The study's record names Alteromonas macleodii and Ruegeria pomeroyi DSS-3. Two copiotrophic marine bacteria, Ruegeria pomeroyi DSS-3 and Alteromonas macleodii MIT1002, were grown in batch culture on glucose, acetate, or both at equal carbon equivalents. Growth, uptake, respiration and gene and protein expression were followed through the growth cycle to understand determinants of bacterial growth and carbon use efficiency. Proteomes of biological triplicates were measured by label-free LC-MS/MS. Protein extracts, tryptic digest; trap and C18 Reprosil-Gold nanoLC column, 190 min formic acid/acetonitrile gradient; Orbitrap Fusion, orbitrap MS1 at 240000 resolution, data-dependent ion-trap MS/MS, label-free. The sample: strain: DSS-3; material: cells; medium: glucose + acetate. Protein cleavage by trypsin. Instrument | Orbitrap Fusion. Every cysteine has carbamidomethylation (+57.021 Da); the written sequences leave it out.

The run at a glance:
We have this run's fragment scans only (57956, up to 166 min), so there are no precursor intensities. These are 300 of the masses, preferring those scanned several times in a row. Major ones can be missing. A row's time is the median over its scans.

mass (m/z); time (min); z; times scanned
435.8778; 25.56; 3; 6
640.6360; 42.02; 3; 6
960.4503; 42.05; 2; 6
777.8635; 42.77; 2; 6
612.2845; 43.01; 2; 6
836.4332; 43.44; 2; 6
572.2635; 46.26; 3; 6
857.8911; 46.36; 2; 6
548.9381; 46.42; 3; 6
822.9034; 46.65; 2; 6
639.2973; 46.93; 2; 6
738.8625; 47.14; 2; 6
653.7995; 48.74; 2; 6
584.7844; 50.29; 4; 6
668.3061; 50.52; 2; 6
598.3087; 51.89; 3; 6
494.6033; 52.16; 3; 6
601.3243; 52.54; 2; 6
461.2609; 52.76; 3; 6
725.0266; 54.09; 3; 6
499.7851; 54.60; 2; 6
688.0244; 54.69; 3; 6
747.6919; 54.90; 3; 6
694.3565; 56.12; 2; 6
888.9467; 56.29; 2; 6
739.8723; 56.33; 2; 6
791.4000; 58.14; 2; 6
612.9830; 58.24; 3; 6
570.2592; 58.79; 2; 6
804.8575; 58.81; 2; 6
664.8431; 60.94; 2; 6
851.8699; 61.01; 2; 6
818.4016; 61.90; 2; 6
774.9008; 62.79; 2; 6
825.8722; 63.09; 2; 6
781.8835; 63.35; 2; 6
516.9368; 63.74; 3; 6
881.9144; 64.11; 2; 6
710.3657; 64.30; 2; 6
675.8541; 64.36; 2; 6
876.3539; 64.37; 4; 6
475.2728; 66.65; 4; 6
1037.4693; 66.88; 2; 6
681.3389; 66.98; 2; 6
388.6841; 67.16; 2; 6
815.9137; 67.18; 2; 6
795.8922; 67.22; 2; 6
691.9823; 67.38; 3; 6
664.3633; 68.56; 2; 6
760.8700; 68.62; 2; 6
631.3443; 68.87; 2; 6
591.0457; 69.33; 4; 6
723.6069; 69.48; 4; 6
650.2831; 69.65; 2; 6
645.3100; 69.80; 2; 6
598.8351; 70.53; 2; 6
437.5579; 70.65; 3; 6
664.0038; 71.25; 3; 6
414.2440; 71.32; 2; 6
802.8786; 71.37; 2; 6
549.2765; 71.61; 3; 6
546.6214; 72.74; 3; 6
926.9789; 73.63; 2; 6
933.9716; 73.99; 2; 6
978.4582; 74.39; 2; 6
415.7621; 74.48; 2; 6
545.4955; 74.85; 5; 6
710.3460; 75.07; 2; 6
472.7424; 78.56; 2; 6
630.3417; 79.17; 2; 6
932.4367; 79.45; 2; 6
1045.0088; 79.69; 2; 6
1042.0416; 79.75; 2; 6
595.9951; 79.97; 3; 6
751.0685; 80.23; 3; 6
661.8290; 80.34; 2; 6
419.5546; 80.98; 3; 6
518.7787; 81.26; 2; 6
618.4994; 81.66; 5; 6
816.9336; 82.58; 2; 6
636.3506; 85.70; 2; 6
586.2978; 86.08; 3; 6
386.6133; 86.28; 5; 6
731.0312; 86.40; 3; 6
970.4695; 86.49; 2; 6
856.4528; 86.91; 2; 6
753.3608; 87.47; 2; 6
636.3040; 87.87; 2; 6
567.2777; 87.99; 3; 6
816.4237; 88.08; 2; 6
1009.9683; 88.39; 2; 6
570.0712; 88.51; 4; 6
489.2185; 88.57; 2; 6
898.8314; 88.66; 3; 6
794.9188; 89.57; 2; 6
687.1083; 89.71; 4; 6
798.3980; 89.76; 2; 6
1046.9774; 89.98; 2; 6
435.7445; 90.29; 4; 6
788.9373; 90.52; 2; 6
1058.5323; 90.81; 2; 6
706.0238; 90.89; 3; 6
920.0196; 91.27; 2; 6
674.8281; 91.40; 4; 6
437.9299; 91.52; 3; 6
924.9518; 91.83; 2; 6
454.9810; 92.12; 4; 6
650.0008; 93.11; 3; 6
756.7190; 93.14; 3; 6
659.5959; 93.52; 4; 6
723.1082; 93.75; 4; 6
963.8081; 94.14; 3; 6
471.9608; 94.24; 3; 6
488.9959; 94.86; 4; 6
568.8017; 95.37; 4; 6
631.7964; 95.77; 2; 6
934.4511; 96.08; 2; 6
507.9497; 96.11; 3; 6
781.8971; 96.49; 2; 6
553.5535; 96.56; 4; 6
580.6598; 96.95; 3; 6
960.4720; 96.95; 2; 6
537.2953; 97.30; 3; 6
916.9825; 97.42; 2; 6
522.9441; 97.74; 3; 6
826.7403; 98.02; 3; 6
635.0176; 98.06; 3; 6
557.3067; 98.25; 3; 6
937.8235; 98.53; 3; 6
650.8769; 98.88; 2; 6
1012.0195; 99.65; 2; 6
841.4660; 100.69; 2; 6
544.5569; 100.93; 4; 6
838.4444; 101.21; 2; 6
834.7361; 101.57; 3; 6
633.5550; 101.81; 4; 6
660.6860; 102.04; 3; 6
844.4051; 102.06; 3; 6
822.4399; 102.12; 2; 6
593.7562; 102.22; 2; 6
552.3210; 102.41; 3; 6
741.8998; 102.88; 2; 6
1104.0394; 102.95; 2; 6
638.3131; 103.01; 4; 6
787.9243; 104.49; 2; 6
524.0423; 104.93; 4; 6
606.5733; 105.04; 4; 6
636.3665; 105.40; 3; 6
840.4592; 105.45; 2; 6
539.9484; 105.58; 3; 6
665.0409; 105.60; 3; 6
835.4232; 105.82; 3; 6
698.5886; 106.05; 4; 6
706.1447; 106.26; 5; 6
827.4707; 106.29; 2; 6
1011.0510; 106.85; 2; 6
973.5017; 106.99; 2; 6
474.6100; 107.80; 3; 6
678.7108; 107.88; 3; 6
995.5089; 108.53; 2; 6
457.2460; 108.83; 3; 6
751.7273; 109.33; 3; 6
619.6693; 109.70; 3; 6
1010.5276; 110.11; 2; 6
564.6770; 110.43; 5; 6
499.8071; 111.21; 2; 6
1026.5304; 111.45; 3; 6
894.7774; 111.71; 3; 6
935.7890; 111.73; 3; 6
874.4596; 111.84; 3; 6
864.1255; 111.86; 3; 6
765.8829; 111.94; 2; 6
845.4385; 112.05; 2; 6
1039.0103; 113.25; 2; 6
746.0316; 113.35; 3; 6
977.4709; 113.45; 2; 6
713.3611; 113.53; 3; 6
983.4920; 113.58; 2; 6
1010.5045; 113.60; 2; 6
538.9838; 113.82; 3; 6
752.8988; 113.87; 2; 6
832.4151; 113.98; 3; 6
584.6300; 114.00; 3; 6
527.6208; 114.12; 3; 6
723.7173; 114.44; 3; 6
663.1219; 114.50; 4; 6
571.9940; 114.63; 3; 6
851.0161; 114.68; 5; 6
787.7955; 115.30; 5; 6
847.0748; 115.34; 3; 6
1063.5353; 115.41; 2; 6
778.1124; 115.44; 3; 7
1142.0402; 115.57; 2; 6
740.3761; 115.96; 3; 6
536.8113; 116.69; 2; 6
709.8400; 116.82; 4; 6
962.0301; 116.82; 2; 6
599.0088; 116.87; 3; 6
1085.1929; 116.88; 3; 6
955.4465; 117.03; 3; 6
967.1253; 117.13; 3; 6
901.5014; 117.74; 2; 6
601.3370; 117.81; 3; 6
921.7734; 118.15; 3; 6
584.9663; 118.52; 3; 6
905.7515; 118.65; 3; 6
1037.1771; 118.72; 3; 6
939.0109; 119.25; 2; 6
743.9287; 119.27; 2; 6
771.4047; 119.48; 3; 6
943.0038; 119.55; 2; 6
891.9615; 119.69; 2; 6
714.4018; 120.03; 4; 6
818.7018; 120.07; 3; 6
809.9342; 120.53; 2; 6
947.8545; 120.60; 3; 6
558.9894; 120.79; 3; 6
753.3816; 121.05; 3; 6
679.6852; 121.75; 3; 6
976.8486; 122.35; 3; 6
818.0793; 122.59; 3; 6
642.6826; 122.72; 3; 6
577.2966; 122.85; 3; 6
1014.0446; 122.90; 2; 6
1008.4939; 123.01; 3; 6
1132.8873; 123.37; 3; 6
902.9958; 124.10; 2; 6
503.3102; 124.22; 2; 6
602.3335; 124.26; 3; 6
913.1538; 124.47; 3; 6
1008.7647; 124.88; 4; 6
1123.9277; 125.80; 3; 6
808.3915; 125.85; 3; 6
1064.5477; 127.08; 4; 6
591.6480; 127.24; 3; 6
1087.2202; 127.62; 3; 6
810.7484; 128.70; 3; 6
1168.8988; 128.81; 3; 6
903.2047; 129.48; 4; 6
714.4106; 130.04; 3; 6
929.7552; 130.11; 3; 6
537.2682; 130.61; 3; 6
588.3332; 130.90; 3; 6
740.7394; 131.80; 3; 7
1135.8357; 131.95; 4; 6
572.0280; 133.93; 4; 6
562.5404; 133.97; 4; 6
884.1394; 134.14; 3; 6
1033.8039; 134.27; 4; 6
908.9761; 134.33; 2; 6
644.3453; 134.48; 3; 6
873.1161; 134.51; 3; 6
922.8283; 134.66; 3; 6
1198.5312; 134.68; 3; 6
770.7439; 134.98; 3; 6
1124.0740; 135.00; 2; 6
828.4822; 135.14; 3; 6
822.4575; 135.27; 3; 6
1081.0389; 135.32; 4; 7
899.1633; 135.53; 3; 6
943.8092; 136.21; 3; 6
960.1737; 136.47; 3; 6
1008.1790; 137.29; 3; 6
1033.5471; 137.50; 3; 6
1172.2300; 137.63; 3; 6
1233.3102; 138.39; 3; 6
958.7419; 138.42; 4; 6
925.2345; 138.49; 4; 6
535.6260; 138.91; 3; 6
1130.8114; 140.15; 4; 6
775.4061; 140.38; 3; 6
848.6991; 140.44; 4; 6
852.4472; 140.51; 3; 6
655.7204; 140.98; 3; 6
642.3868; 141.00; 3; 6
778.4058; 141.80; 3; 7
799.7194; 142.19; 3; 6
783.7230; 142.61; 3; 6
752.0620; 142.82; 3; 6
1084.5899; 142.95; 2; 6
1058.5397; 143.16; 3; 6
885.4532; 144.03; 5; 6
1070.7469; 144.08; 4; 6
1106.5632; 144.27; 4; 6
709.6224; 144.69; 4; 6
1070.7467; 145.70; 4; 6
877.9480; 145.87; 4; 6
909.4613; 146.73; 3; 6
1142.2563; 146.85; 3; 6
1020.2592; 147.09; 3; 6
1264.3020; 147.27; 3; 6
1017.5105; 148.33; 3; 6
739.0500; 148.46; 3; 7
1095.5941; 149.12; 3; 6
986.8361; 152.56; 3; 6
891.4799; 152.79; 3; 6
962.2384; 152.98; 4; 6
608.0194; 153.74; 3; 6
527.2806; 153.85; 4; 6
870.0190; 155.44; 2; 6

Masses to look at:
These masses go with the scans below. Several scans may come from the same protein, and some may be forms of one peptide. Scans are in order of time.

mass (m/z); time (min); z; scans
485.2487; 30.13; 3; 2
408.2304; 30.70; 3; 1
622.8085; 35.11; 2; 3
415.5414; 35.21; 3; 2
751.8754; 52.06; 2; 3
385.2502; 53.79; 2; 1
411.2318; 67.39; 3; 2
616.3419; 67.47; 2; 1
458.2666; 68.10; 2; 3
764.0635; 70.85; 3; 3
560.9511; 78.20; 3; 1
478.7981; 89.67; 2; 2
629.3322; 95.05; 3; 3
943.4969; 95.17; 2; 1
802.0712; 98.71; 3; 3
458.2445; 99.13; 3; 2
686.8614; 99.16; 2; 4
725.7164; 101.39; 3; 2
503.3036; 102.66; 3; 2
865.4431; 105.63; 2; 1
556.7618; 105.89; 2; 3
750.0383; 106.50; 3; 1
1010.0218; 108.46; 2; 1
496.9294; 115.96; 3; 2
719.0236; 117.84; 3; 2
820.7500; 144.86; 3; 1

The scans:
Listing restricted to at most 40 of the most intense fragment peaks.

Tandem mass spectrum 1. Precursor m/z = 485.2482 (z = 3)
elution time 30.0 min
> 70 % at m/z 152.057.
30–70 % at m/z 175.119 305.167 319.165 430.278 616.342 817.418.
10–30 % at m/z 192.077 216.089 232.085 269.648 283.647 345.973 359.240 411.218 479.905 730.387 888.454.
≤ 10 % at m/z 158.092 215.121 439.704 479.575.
Best candidate: HKYHASNGEAALR
Conf.: 99%
Protein: Glycine--tRNA ligase beta subunit (glyS, Q5LTQ5)
Assignments:
y1-NH3	158.092
y1	175.119
b4²⁺	283.647
b5²⁺	319.165
y3	359.240
b3-H2O	411.218
y4	430.278
b8-NH3²⁺	439.704
p-NH3³⁺	479.575
p-NH3³⁺ isotope	479.905
y6	616.342
y7	730.387
y8	817.418
y9	888.454

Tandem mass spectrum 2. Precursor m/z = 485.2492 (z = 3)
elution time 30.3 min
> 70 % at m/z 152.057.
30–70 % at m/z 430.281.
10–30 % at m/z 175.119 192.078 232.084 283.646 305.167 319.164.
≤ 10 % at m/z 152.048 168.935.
Same precursor as scan 1 and at about the same time. The peaks in common include that scan's b4²⁺, b5²⁺, y1 and y4.
Best candidate: HKYHASNGEAALR
Conf.: 90%
Protein: Glycine--tRNA ligase beta subunit (glyS, Q5LTQ5)
Assignments:
y1	175.119
b4²⁺	283.646
b5²⁺	319.164
y4	430.281

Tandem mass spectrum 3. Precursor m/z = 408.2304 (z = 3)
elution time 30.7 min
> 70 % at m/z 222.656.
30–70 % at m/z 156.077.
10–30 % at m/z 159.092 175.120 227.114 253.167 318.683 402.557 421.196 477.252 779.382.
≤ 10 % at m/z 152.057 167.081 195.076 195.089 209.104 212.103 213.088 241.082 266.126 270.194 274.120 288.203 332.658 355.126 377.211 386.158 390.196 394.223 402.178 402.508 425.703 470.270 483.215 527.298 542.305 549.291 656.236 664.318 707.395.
Best candidate: LRAEGHDIRR
Conf.: 99%
Protein: Diaminopimelate decarboxylase (lysA, Q5LXB8)
Assignments:
y1	175.120
internal-GH	195.089
y3²⁺	222.656
b2-NH3	253.167
b2	270.194
y6²⁺	377.211
b7²⁺	390.196
p-NH3³⁺	402.557
b4	470.270
y8²⁺	477.252
b5	527.298
y4-NH3	542.305
b7	779.382

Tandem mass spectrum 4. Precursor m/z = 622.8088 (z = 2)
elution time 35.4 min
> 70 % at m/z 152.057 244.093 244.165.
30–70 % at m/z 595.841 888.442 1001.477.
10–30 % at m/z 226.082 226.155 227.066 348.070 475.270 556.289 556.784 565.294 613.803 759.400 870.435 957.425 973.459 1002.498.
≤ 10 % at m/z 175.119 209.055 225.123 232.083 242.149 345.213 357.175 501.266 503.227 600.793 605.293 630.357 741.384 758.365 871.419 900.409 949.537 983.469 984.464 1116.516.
Best candidate: DQLEERETPK
Conf.: 99%
Protein: Glycine--tRNA ligase beta subunit (glyS, Q5LTQ5)
Assignments:
b2-H2O	226.082
y2-H2O	226.155
b2-NH3	227.066
internal-QL	242.149
b2	244.093
y2	244.165
y3	345.213
b3	357.175
y8²⁺	501.266
y9-H2O²⁺	556.289
y9-NH3²⁺	556.784
y9²⁺	565.294
p-H2O²⁺	613.803
y5	630.357
y6-H2O	741.384
y6	759.400
y7-H2O	870.435
y7-NH3	871.419
y7	888.442
b7	900.409

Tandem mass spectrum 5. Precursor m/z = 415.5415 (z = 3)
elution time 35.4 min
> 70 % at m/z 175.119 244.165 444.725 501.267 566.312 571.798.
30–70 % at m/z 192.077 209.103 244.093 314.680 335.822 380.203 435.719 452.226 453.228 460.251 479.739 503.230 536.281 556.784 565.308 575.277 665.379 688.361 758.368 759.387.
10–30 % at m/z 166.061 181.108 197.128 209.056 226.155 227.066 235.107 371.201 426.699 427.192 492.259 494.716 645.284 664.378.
The same neutral mass as scan 4, at another charge and at about the same time. Shared peaks include scan 4's b2, y2 and y8²⁺.
Best candidate: DQLEERETPK
Conf.: 90%
Protein: Glycine--tRNA ligase beta subunit (glyS, Q5LTQ5)
Assignments:
y2-H2O	226.155
b2-NH3	227.066
b2	244.093
y2	244.165
y6-H2O²⁺	371.201
y6²⁺	380.203
y7-H2O²⁺	435.719
y7²⁺	444.725
y8-H2O²⁺	492.259
y8²⁺	501.267
y9-NH3²⁺	556.784

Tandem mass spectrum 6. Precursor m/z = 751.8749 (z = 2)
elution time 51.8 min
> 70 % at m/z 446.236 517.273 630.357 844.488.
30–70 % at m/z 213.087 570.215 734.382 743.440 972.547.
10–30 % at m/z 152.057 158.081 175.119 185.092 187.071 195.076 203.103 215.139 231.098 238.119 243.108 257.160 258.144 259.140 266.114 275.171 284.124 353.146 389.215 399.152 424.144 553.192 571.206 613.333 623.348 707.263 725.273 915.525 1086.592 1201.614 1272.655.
Best candidate: ETADNGATILAGNQK
Conf.: 99%
Protein: Glycine--tRNA ligase beta subunit (glyS, Q5LTQ5)
Assignments:
internal-AD	187.071
a2	203.103
b2-H2O	213.087
internal-TI	215.139
b2	231.098
internal-NQ	243.108
y2-H2O	257.160
y2-NH3	258.144
y2	275.171
b3-H2O	284.124
y3	389.215
b4-H2O	399.152
y4	446.236
y5	517.273
b6-H2O	570.215
y6-NH3	613.333
y6	630.357
y7	743.440
y8	844.488
y9	915.525
y10	972.547
y11	1086.592
y12	1201.614
y13	1272.655

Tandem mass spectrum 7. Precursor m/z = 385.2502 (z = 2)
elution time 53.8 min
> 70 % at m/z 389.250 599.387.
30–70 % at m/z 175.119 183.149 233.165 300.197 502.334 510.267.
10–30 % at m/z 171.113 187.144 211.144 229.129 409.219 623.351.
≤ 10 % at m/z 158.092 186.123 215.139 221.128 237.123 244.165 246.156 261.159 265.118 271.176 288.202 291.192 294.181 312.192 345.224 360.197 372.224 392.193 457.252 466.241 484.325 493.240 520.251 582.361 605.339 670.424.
Best candidate: VAPITIR
Conf.: 99%
Protein: Diaminopimelate decarboxylase (lysA, Q5LXB8)
Assignments:
y1-NH3	158.092
b2	171.113
y1	175.119
internal-PI-CO	183.149
internal-IT-CO	187.144
internal-PI	211.144
internal-IT	215.139
y2-NH3	271.176
y2	288.202
y5-H2O²⁺	291.192
internal-PIT-H2O	294.181
y5²⁺	300.197
internal-PIT	312.192
y3-NH3	372.224
y3	389.250
y4-H2O	484.325
y4	502.334
y5-NH3	582.361
y5	599.387
y6	670.424

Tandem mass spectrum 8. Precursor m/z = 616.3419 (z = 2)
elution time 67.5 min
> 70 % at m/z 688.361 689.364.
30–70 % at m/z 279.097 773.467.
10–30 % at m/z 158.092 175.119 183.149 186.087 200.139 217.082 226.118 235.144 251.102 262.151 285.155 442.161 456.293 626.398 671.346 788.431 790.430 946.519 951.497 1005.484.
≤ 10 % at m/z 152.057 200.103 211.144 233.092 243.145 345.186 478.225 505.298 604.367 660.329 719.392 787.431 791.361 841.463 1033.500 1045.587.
Best candidate: SENKFGIPIAR
Conf.: 95%
Protein: Diaminopimelate decarboxylase (lysA, Q5LXB8)
Assignments:
y1-NH3	158.092
y1	175.119
b2	217.082
y4	456.293
y6	626.398
y7	773.467

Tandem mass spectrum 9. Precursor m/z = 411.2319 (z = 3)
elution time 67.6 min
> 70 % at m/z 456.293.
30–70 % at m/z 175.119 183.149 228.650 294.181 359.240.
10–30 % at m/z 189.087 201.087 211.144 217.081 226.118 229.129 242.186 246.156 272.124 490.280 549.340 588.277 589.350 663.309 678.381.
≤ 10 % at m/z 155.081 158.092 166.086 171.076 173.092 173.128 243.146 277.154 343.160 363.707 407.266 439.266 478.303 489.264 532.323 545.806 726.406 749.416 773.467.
The same neutral mass as scan 8, in a different charge state and at about the same time. Recurring here: that scan's b2, y1, y4 and y7.
Best candidate: SENKFGIPIAR
Conf.: 99%
Protein: Diaminopimelate decarboxylase (lysA, Q5LXB8)
Assignments:
y1-NH3	158.092
y1	175.119
internal-IP-CO	183.149
a2	189.087
internal-IP	211.144
b2	217.081
y4²⁺	228.650
y2-NH3	229.129
internal-NK	243.146
y2	246.156
y3	359.240
y4-NH3	439.266
y4	456.293
b5-H2O	588.277
b6	663.309
y7	773.467

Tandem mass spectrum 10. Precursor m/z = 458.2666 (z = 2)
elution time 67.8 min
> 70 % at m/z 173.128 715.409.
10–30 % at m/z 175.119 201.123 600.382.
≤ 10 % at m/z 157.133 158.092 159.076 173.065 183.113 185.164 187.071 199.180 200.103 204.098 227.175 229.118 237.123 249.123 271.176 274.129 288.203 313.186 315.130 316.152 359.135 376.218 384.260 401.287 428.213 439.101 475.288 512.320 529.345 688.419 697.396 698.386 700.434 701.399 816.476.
Best candidate: SIDAQLLR
Conf.: 99%
Protein: Glycine--tRNA ligase beta subunit (glyS, Q5LTQ5)
Assignments:
y1-NH3	158.092
internal-DA-CO	159.076
a2	173.128
y1	175.119
b2-H2O	183.113
internal-DA	187.071
internal-LL-CO	199.180
internal-AQ	200.103
b2	201.123
internal-LL	227.175
internal-ID	229.118
y2-NH3	271.176
y2	288.203
internal-AQL	313.186
internal-DAQ	315.130
b3	316.152
y3-NH3	384.260
y3	401.287
internal-IDAQ	428.213
y4-NH3	512.320
y4	529.345
y5	600.382
y6-H2O	697.396
y6-NH3	698.386
y6	715.409

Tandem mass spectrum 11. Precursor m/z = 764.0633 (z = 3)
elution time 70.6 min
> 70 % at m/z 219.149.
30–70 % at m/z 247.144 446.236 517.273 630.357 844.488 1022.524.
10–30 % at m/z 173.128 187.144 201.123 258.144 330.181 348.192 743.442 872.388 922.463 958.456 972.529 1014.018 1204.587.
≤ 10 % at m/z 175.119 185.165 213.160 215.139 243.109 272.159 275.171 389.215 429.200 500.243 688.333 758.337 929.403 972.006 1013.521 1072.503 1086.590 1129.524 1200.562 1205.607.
Against scan 6, this peptide measures about 787.43 Da heavier. Recurring here: scan 6's y2, y3, y4, y5, y6, y7, y8 and y11.
Best candidate: FVTVANRETADNGATILAGNQK
Conf.: 99%
Protein: Glycine--tRNA ligase beta subunit (glyS, Q5LTQ5)
Assignments:
internal-VT-CO	173.128
internal-TI-CO	187.144
internal-VT	201.123
internal-TI	215.139
a2	219.149
internal-NQ	243.109
b2	247.144
y2-NH3	258.144
internal-TVA	272.159
y2	275.171
b3-H2O	330.181
b3	348.192
y3	389.215
y4	446.236
y5-NH3	500.243
y5	517.273
y6	630.357
b13²⁺	688.333
y7	743.442
y8	844.488
y18²⁺	922.463
y19²⁺	972.006
y20-H2O²⁺	1013.521
y20-NH3²⁺	1014.018
y20²⁺	1022.524
y11	1086.590
b11	1204.587

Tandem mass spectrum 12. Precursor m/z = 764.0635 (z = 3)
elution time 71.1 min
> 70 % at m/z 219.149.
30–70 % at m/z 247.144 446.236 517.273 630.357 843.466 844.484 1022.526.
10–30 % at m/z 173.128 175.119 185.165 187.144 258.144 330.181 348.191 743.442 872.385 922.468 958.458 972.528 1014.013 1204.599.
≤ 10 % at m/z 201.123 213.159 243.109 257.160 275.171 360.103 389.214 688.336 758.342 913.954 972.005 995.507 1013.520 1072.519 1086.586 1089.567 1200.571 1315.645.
The same precursor as scan 11. The peaks in common include scan 11's y5, y6, y7, y8, y11, y18²⁺, y19²⁺ and y20²⁺.
Best candidate: FVTVANRETADNGATILAGNQK
Conf.: 99%
Protein: Glycine--tRNA ligase beta subunit (glyS, Q5LTQ5)
Assignments:
internal-VT-CO	173.128
internal-VT	201.123
a2	219.149
internal-NQ	243.109
b2	247.144
y2-H2O	257.160
y2-NH3	258.144
y2	275.171
b3-H2O	330.181
b3	348.191
y3	389.214
y4	446.236
y5	517.273
y6	630.357
b13²⁺	688.336
y7	743.442
y8	844.484
y18-NH3²⁺	913.954
y18²⁺	922.468
y19²⁺	972.005
y20-H2O²⁺	1013.520
y20-NH3²⁺	1014.013
y20²⁺	1022.526
y11	1086.586
b10	1089.567
b11	1204.599

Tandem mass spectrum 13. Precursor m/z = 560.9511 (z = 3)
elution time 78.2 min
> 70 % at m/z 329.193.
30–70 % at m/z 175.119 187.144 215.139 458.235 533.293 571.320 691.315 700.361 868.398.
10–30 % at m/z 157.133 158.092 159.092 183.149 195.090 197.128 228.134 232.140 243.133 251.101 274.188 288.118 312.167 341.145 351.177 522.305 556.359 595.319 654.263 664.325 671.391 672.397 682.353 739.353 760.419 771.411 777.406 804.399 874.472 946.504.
Best candidate: TLGHLGCEIEIEPGR
Conf.: 99%
Protein: Diaminopimelate decarboxylase (lysA, Q5LXB8)
Assignments:
y1-NH3	158.092
y1	175.119
a2	187.144
b2-H2O	197.128
b2	215.139
y2	232.140
internal-EI	243.133
y3-NH3	312.167
y3	329.193
y4	458.235
b5	522.305
y5	571.320
y6-H2O	682.353
y6	700.361
b7	739.353
b8	868.398
Probably co-isolated: VNHPNEILNIGETVK, charge 3, m/z 559.64; its peaks: b3 351.177, y5 533.293, b6 691.315, y7 760.419, b7 804.399

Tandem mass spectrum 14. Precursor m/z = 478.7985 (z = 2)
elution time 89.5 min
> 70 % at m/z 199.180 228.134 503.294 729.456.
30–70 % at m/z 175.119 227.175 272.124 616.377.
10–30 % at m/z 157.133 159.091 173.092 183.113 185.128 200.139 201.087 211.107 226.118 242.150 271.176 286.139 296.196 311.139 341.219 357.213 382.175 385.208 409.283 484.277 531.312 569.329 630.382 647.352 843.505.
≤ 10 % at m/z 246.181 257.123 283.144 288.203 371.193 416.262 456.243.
Best candidate: LNLLSQIR
Conf.: 99%
Protein: Glycine--tRNA ligase beta subunit (glyS, Q5LTQ5)
Assignments:
y1	175.119
internal-LL-CO	199.180
a2	200.139
b2-NH3	211.107
internal-LL	227.175
b2	228.134
internal-QI	242.150
y2-NH3	271.176
y2	288.203
b3	341.219
y3	416.262
y4	503.294
y5	616.377
y6	729.456
y7	843.505

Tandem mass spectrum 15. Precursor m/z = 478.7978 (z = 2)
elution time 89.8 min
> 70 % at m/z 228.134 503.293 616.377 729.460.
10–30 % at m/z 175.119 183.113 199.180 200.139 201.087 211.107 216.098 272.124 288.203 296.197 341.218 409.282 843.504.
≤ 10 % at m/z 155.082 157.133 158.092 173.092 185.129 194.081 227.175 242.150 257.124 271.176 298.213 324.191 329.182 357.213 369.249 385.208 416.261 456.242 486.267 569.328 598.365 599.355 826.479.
The same precursor as scan 14 and at about the same time. Shared peaks include that scan's b3, y1, y2, y3, y4, y5, y6 and y7.
Best candidate: LNLLSQIR
Conf.: 99%
Protein: Glycine--tRNA ligase beta subunit (glyS, Q5LTQ5)
Assignments:
y1-NH3	158.092
y1	175.119
internal-LL-CO	199.180
a2	200.139
b2-NH3	211.107
internal-SQ	216.098
internal-LL	227.175
b2	228.134
internal-QI	242.150
y2-NH3	271.176
y2	288.203
b3-NH3	324.191
internal-LSQ	329.182
b3	341.218
y3	416.261
y4-NH3	486.267
y4	503.293
y5-H2O	598.365
y5-NH3	599.355
y5	616.377
y6	729.460
y7-NH3	826.479
y7	843.504

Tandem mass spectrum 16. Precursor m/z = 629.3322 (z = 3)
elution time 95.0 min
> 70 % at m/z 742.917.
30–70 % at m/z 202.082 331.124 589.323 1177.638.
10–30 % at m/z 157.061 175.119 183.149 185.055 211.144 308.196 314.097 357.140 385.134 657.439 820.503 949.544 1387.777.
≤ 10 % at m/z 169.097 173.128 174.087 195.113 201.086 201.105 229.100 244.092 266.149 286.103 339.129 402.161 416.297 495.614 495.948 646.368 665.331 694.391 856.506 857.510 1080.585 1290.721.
Best candidate: SNEAPPLPMEYGALIKR
Conf.: 99%
Protein: Diaminopimelate decarboxylase (lysA, Q5LXB8)
Assignments:
internal-AP	169.097
a2	174.087
y1	175.119
internal-PL-CO	183.149
b2-NH3	185.055
internal-PP	195.113
internal-EA	201.086
internal-PM-CO	201.105
b2	202.082
internal-PL	211.144
internal-PM	229.100
internal-NE	244.092
internal-APP	266.149
internal-PPL	308.196
b3-NH3	314.097
b3	331.124
b4-NH3	385.134
b4	402.161
y3	416.297
y10²⁺	589.323
y6	657.439
internal-PPLPME	665.331
y12²⁺	694.391
y13²⁺	742.917
y7	820.503
y8	949.544
y9	1080.585
y10	1177.638
y11	1290.721
y12	1387.777

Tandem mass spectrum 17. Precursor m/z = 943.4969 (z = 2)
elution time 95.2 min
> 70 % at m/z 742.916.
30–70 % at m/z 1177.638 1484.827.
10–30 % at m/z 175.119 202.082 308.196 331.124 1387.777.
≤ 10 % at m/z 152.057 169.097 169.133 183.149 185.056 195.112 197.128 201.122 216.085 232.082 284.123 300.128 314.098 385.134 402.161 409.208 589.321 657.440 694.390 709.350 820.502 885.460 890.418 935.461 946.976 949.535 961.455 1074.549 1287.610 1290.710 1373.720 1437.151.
Same neutral mass as scan 16, at another charge and at about the same time. The peaks in common include scan 16's y6, y7, y10, y10²⁺, y11, y12, y12²⁺ and y13²⁺.
Best candidate: SNEAPPLPMEYGALIKR
Conf.: 99%
Protein: Diaminopimelate decarboxylase (lysA, Q5LXB8)
Assignments:
internal-AP	169.097
y1	175.119
b2-NH3	185.056
internal-PP	195.112
b2	202.082
internal-PPL	308.196
b3-NH3	314.098
b3	331.124
b4-NH3	385.134
b4	402.161
y10²⁺	589.321
y6	657.440
y12²⁺	694.390
b7	709.350
y13²⁺	742.916
y7	820.502
y10	1177.638
y11	1290.710
y12	1387.777
y13	1484.827

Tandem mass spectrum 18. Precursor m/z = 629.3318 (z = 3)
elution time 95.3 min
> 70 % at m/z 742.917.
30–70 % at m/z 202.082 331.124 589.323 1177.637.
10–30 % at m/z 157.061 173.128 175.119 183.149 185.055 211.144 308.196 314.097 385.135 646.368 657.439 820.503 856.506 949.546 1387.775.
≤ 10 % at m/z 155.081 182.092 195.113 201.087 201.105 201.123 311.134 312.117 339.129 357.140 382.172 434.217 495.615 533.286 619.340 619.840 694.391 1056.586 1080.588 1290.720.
Same precursor as scan 16 and at about the same time. The peaks in common include scan 16's y8, y9, y10, y10²⁺, y11, y12, y12²⁺ and y13²⁺.
Best candidate: SNEAPPLPMEYGALIKR
Conf.: 99%
Protein: Diaminopimelate decarboxylase (lysA, Q5LXB8)
Assignments:
y1	175.119
internal-PL-CO	183.149
b2-NH3	185.055
internal-PP	195.113
internal-EA	201.087
b2	202.082
internal-PL	211.144
internal-PPL	308.196
b3-NH3	314.097
b3	331.124
b4-NH3	385.135
y10²⁺	589.323
y6	657.439
y12²⁺	694.391
y13²⁺	742.917
y7	820.503
y8	949.546
y9	1080.588
y10	1177.637
y11	1290.720
y12	1387.775

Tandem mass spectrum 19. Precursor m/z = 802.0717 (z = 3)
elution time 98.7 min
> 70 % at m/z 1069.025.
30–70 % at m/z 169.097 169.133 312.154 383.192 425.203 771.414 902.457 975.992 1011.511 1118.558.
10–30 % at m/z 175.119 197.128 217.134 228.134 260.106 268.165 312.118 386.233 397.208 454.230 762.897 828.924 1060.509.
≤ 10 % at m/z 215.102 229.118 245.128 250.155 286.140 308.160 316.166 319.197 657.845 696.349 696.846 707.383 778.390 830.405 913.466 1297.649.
Best candidate: APVDAFFDQVQVNSDNQVVRR
Conf.: 99%
Protein: Glycine--tRNA ligase beta subunit (glyS, Q5LTQ5)
Assignments:
b2	169.097
internal-PV-CO	169.133
y1	175.119
internal-PV	197.128
internal-VD	215.102
internal-QV	228.134
b3-H2O	250.155
b3	268.165
internal-VDA	286.140
internal-PVD	312.154
b4	383.192
y6²⁺	386.233
b5	454.230
y11²⁺	657.845
y12²⁺	707.383
y13-NH3²⁺	762.897
y13²⁺	771.414
y20³⁺	778.390
y14²⁺	828.924
y15²⁺	902.457
y16²⁺	975.992
y17²⁺	1011.511
y18-NH3²⁺	1060.509
y18²⁺	1069.025
y19²⁺	1118.558
y11-NH3	1297.649

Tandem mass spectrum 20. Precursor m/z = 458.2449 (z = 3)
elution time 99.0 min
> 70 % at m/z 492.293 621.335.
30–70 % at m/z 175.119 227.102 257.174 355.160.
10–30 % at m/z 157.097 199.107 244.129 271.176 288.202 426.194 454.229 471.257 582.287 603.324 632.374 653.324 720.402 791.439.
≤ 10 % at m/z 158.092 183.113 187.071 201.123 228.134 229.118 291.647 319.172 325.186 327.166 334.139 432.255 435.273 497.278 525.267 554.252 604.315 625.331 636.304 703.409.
Best candidate: VGAPEQAVEGFLR
Conf.: 99%
Protein: Glycine--tRNA ligase beta subunit (glyS, Q5LTQ5)
Assignments:
b2	157.097
y1-NH3	158.092
y1	175.119
internal-EG	187.071
internal-PE-CO	199.107
internal-VE-CO	201.123
internal-PE	227.102
b3	228.134
internal-VE	229.118
y2-NH3	271.176
y2	288.202
b4	325.186
internal-EGF	334.139
internal-PEQ	355.160
internal-APEQ	426.194
y3	435.273
b5	454.229
y4	492.293
internal-PEQAV	525.267
b6	582.287
y5-H2O	603.324
y5	621.335
a7	625.331
b7-NH3	636.304
b7	653.324
y6	720.402
y7	791.439

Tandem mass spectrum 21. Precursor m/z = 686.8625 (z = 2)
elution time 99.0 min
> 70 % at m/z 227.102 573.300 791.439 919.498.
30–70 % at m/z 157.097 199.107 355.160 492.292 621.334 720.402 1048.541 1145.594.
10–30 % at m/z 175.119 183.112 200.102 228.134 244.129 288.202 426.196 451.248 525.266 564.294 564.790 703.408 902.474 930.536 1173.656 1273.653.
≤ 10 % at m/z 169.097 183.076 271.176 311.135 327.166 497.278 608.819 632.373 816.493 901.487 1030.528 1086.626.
Same neutral mass as scan 20, at another charge and at about the same time. Shared peaks include scan 20's b2, b3, y1, y2, y4, y5, y6 and y7.
Best candidate: VGAPEQAVEGFLR
Conf.: 99%
Protein: Glycine--tRNA ligase beta subunit (glyS, Q5LTQ5)
Assignments:
b2	157.097
internal-AP	169.097
y1	175.119
internal-PE-CO	199.107
internal-QA	200.102
internal-PE	227.102
b3	228.134
y2-NH3	271.176
y2	288.202
internal-PEQ	355.160
internal-APEQ	426.196
y8-H2O²⁺	451.248
y4	492.292
internal-PEQAV	525.266
y10-H2O²⁺	564.294
y10-NH3²⁺	564.790
y10²⁺	573.300
y11²⁺	608.819
y5	621.334
y6	720.402
y7	791.439
y8-H2O	901.487
y8-NH3	902.474
y8	919.498
y9-H2O	1030.528
y9	1048.541
y10	1145.594
y12	1273.653

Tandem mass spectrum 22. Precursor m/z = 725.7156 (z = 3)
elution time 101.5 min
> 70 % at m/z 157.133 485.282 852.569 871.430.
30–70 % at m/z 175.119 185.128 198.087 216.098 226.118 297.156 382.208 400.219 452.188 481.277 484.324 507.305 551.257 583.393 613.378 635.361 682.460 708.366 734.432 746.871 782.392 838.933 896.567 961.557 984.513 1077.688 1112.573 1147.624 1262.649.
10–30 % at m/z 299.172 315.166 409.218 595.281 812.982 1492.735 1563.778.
Best candidate: ALNTVIATEDGENLVQGFKR
Conf.: 99%
Protein: Glycine--tRNA ligase beta subunit (glyS, Q5LTQ5)
Assignments:
a2	157.133
y1	175.119
b2	185.128
internal-NT-H2O	198.087
internal-NT	216.098
internal-NTV-H2O	297.156
b3	299.172
internal-NTV	315.166
b4-H2O	382.208
b4	400.219
y8²⁺	481.277
y4	507.305
y5	635.361
y6	734.432
y13²⁺	746.871
y14²⁺	782.392
y15²⁺	838.933
y8	961.557
y10	1147.624
y11	1262.649
y13	1492.735
y14	1563.778

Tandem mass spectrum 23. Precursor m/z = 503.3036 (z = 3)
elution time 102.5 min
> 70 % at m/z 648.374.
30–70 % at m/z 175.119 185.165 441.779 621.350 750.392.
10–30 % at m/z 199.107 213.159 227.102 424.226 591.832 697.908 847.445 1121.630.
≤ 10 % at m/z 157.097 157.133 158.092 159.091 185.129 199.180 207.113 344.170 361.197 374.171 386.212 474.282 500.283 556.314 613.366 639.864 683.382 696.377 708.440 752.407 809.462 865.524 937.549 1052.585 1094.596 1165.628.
Best candidate: LVLANDLRLPLDR
Conf.: 99%
Protein: Glycine--tRNA ligase beta subunit (glyS, Q5LTQ5)
Assignments:
internal-LA-CO	157.133
y1-NH3	158.092
y1	175.119
internal-LA	185.129
a2	185.165
b2	213.159
y7²⁺	441.779
y4	500.283
y9²⁺	556.314
y10²⁺	591.832
y5	613.366
y11-NH3²⁺	639.864
y11²⁺	648.374
y12²⁺	697.908
y7-NH3	865.524
y9-NH3	1094.596
y10-NH3	1165.628
Probably co-isolated: GVPEFLWR, charge 2, m/z 502.27; its peaks: b2 157.097, y2 361.197, y3 474.282, y4 621.350, y5 750.392, y6 847.445

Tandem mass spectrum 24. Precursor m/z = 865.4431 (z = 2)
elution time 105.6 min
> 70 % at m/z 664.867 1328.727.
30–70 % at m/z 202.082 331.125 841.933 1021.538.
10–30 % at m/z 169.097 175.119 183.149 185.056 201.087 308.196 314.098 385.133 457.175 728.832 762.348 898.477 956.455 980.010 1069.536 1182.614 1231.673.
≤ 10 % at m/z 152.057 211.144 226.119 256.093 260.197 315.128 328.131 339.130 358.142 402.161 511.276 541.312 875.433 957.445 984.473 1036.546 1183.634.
Relative to scan 18, the neutral mass is about 156.10 Da lighter. The peaks in common include that scan's b2 and b3. Moved by the same mass, divided by the ion's charge: that scan's y10 to 1021.538 (y9 here), y10²⁺ to 511.276 (y9²⁺ here), y12 to 1231.673 (y11 here), y13²⁺ to 664.867 (y12²⁺ here).
Best candidate: SNEAPPLPMEYGALIK
Conf.: 90%
Protein: Diaminopimelate decarboxylase (lysA, Q5LXB8)
Assignments:
internal-AP	169.097
internal-PL-CO	183.149
b2-NH3	185.056
internal-EA	201.087
b2	202.082
internal-PL	211.144
y2	260.197
internal-PPL	308.196
b3-NH3	314.098
internal-NEA	315.128
b3	331.125
internal-PME	358.142
b4-NH3	385.133
b4	402.161
y9²⁺	511.276
y12²⁺	664.867
y9	1021.538
y11	1231.673
y12	1328.727

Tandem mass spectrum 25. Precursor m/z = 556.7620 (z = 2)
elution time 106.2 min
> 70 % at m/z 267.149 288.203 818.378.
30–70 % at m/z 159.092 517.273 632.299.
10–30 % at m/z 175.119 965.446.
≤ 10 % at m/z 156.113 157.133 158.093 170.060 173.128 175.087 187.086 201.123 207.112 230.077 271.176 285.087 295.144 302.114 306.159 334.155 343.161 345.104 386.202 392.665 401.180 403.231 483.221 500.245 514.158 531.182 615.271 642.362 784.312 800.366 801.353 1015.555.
Best candidate: FFWDNDLR
Conf.: 99%
Protein: Glycine--tRNA ligase beta subunit (glyS, Q5LTQ5)
Assignments:
y1-NH3	158.093
immonium W	159.092
y1	175.119
internal-DN	230.077
a2	267.149
y2-NH3	271.176
y2	288.203
b2	295.144
internal-WD	302.114
internal-FW-CO	306.159
internal-FW	334.155
internal-NDL	343.161
internal-DND	345.104
y3-NH3	386.202
y6-NH3²⁺	401.180
y3	403.231
y4-NH3	500.245
y4	517.273
internal-WDND	531.182
y5-NH3	615.271
y5	632.299
y6-H2O	800.366
y6-NH3	801.353
y6	818.378
y7	965.446

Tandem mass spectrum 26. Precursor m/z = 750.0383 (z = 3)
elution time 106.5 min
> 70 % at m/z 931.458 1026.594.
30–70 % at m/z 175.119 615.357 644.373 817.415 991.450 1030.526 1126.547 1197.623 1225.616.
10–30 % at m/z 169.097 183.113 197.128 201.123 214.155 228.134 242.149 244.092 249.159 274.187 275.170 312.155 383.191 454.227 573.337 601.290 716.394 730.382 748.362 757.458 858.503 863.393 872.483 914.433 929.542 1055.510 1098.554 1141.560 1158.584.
Relative to scan 19, the neutral mass is about 156.10 Da lighter. Recurring here: scan 19's b2, b4, b5 and y1.
Best candidate: APVDAFFDQVQVNSDNQVVR
Conf.: 99%
Protein: Glycine--tRNA ligase beta subunit (glyS, Q5LTQ5)
Assignments:
b2	169.097
y1	175.119
internal-PV	197.128
internal-QV	228.134
internal-DQ	244.092
y2	274.187
internal-PVD	312.155
b4	383.191
b5	454.227
y5	615.357
y6	730.382
b7	748.362
y7	817.415
b8	863.393
y8-NH3	914.433
y8	931.458
b9	991.450
y9	1030.526
y10-NH3	1141.560
y10	1158.584

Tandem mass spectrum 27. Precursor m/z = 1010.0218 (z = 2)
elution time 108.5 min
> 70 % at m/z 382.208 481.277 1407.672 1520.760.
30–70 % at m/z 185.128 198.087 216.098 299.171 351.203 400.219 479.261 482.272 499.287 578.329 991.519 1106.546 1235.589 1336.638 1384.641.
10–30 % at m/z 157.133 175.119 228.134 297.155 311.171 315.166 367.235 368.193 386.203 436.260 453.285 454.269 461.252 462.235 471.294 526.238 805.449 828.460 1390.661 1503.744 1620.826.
Against scan 22, the neutral mass is about 156.10 Da lighter. The peaks in common include that scan's b2, b3 and b4. Shifted by that mass: that scan's y4 to 351.203 (y3 here), y5 to 479.261 (y4 here), y6 to 578.329 (y5 here), y8 to 805.449 (y7 here), y10 to 991.519 (y9 here).
Best candidate: ALNTVIATEDGENLVQGFK
Conf.: 99%
Protein: Glycine--tRNA ligase beta subunit (glyS, Q5LTQ5)
Assignments:
a2	157.133
b2	185.128
internal-NT-H2O	198.087
internal-NT	216.098
internal-LN	228.134
internal-NTV-H2O	297.155
b3	299.171
internal-NTV	315.166
y3	351.203
b4-H2O	382.208
b4	400.219
y4-H2O	461.252
y4-NH3	462.235
a5	471.294
y4	479.261
b5-H2O	481.277
b5	499.287
y5	578.329
y7	805.449
y9	991.519
y10	1106.546
y11	1235.589
y12	1336.638
y13	1407.672
y14-NH3	1503.744
y14	1520.760

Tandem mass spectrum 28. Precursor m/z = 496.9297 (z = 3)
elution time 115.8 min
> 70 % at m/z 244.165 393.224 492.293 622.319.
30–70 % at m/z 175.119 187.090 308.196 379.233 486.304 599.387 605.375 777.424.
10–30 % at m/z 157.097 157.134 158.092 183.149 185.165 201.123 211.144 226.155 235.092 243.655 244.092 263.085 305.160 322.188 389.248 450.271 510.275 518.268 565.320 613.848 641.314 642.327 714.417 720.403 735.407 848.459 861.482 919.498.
Best candidate: MMPPLAAGDLVAFR
Conf.: 99%
Protein: Diaminopimelate decarboxylase (lysA, Q5LXB8)
Assignments:
y1-NH3	158.092
y1	175.119
internal-PL-CO	183.149
internal-PL	211.144
a2	235.092
internal-AGD	244.092
b2	263.085
y2-NH3	305.160
internal-PPL	308.196
y2	322.188
internal-PPLA	379.233
y3	393.224
internal-PPLAA	450.271
y4	492.293
y11²⁺	565.320
y5	605.375
y12²⁺	613.848
b6	641.314
y6	720.403
y7	777.424
y8	848.459
y9	919.498

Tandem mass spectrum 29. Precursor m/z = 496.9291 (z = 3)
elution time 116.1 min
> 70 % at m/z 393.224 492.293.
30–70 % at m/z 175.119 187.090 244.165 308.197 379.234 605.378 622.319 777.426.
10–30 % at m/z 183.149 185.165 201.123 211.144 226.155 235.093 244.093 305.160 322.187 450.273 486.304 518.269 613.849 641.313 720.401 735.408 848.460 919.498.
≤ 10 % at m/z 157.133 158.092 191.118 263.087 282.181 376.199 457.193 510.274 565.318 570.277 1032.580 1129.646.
Same precursor as scan 28 and at about the same time. Recurring here: that scan's y4, y5, y6, y7, y8, y9, y11²⁺ and y12²⁺.
Best candidate: MMPPLAAGDLVAFR
Conf.: 99%
Protein: Diaminopimelate decarboxylase (lysA, Q5LXB8)
Assignments:
y1-NH3	158.092
y1	175.119
internal-PL-CO	183.149
internal-PL	211.144
a2	235.093
internal-AGD	244.093
b2	263.087
internal-PLA	282.181
y2-NH3	305.160
internal-PPL	308.197
y2	322.187
y3-NH3	376.199
internal-PPLA	379.234
y3	393.224
internal-PPLAA	450.273
b4	457.193
y4	492.293
y11²⁺	565.318
b5	570.277
y5	605.378
y12²⁺	613.849
b6	641.313
y6	720.401
y7	777.426
y8	848.460
y9	919.498
y10	1032.580

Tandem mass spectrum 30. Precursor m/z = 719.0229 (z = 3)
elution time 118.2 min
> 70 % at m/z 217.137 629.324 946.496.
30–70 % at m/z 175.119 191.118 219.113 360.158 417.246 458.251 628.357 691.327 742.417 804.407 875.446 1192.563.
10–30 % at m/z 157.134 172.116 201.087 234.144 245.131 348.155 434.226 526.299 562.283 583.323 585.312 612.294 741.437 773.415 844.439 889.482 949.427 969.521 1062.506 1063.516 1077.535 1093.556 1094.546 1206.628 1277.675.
Best candidate: FAEADSEKALFAALEQAESK
Conf.: 99%
Protein: Glycine--tRNA ligase beta subunit (glyS, Q5LTQ5)
Assignments:
a2	191.118
internal-AE	201.087
b2	219.113
y2	234.144
b3	348.155
y4	434.226
y5	562.283
y6	691.327
y7	804.407
y8	875.446
b9	949.427
b10	1062.506
b10 isotope	1063.516
y10	1093.556
b11-NH3	1192.563
y11	1206.628
y12	1277.675
Probably co-isolated: MLDMGFIPDIER, charge 2, m/z 718.85; its peaks: y1 175.119, b2 245.131, b3 360.158, y3 417.246, y5 629.324, y7 889.482, y8 946.496, y9 1077.535

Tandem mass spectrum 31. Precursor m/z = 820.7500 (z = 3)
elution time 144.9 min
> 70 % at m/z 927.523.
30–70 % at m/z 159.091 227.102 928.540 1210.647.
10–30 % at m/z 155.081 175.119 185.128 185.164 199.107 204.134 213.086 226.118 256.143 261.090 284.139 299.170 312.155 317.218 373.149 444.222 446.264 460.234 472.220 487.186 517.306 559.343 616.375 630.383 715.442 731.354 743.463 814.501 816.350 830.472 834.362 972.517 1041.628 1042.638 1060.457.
Best candidate: QFNVESEPEMEVINAIALELGK
Conf.: 99%
Protein: Diaminopimelate decarboxylase (lysA, Q5LXB8)
Assignments:
y2	204.134
internal-INA	299.170
y3	317.218
b3-NH3	373.149
y4	446.264
b4-NH3	472.220
internal-EPEM	487.186
y5	559.343
y6	630.383
y7	743.463
y8	814.501
b7-H2O	816.350
b7	834.362
y9	928.540
y10	1041.628
y10 isotope	1042.638
b9	1060.457

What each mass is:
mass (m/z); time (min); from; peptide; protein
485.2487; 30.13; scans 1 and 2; HKYHASNGEAALR; glyS
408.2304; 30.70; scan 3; LRAEGHDIRR; lysA
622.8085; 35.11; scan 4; DQLEERETPK; glyS
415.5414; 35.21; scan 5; DQLEERETPK; glyS
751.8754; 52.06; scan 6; ETADNGATILAGNQK; glyS
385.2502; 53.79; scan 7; VAPITIR; lysA
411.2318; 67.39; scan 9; SENKFGIPIAR; lysA
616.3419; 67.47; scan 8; SENKFGIPIAR; lysA
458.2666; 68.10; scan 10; SIDAQLLR; glyS
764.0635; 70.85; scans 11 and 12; FVTVANRETADNGATILAGNQK; glyS
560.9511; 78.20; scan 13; TLGHLGCEIEIEPGR; lysA
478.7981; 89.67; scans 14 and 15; LNLLSQIR; glyS
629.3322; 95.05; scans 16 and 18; SNEAPPLPMEYGALIKR; lysA
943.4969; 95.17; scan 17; SNEAPPLPMEYGALIKR; lysA
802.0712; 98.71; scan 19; APVDAFFDQVQVNSDNQVVRR; glyS
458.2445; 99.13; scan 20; VGAPEQAVEGFLR; glyS
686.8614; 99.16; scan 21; VGAPEQAVEGFLR; glyS
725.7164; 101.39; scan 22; ALNTVIATEDGENLVQGFKR; glyS
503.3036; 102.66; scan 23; LVLANDLRLPLDR; glyS
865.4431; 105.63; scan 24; SNEAPPLPMEYGALIK; lysA
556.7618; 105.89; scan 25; FFWDNDLR; glyS
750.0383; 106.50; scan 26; APVDAFFDQVQVNSDNQVVR; glyS
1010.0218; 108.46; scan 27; ALNTVIATEDGENLVQGFK; glyS
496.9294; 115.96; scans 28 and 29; MMPPLAAGDLVAFR; lysA
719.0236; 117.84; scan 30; FAEADSEKALFAALEQAESK; glyS
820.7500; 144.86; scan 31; QFNVESEPEMEVINAIALELGK; lysA

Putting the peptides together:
- Scans 1, 2, 4, 5, 6, 10, 11, 12, 14, 15, 19, 20, 21, 22, 23, 25, 26, 27 and 30: 14 peptides of Glycine--tRNA ligase beta subunit (glyS, Q5LTQ5). These scans cover residues 75-87, 94-103, 295-316, 327-334, 488-521, 607-626, 650-669, 691-711 and 714-721 of its 735 residues.
- Scans 3, 7, 8, 9, 13, 16, 17, 18, 24, 28, 29 and 31: 8 peptides of Diaminopimelate decarboxylase (lysA, Q5LXB8). These scans cover residues 121-149, 167-177, 224-233, 247-278 and 357-370 of its 421 residues.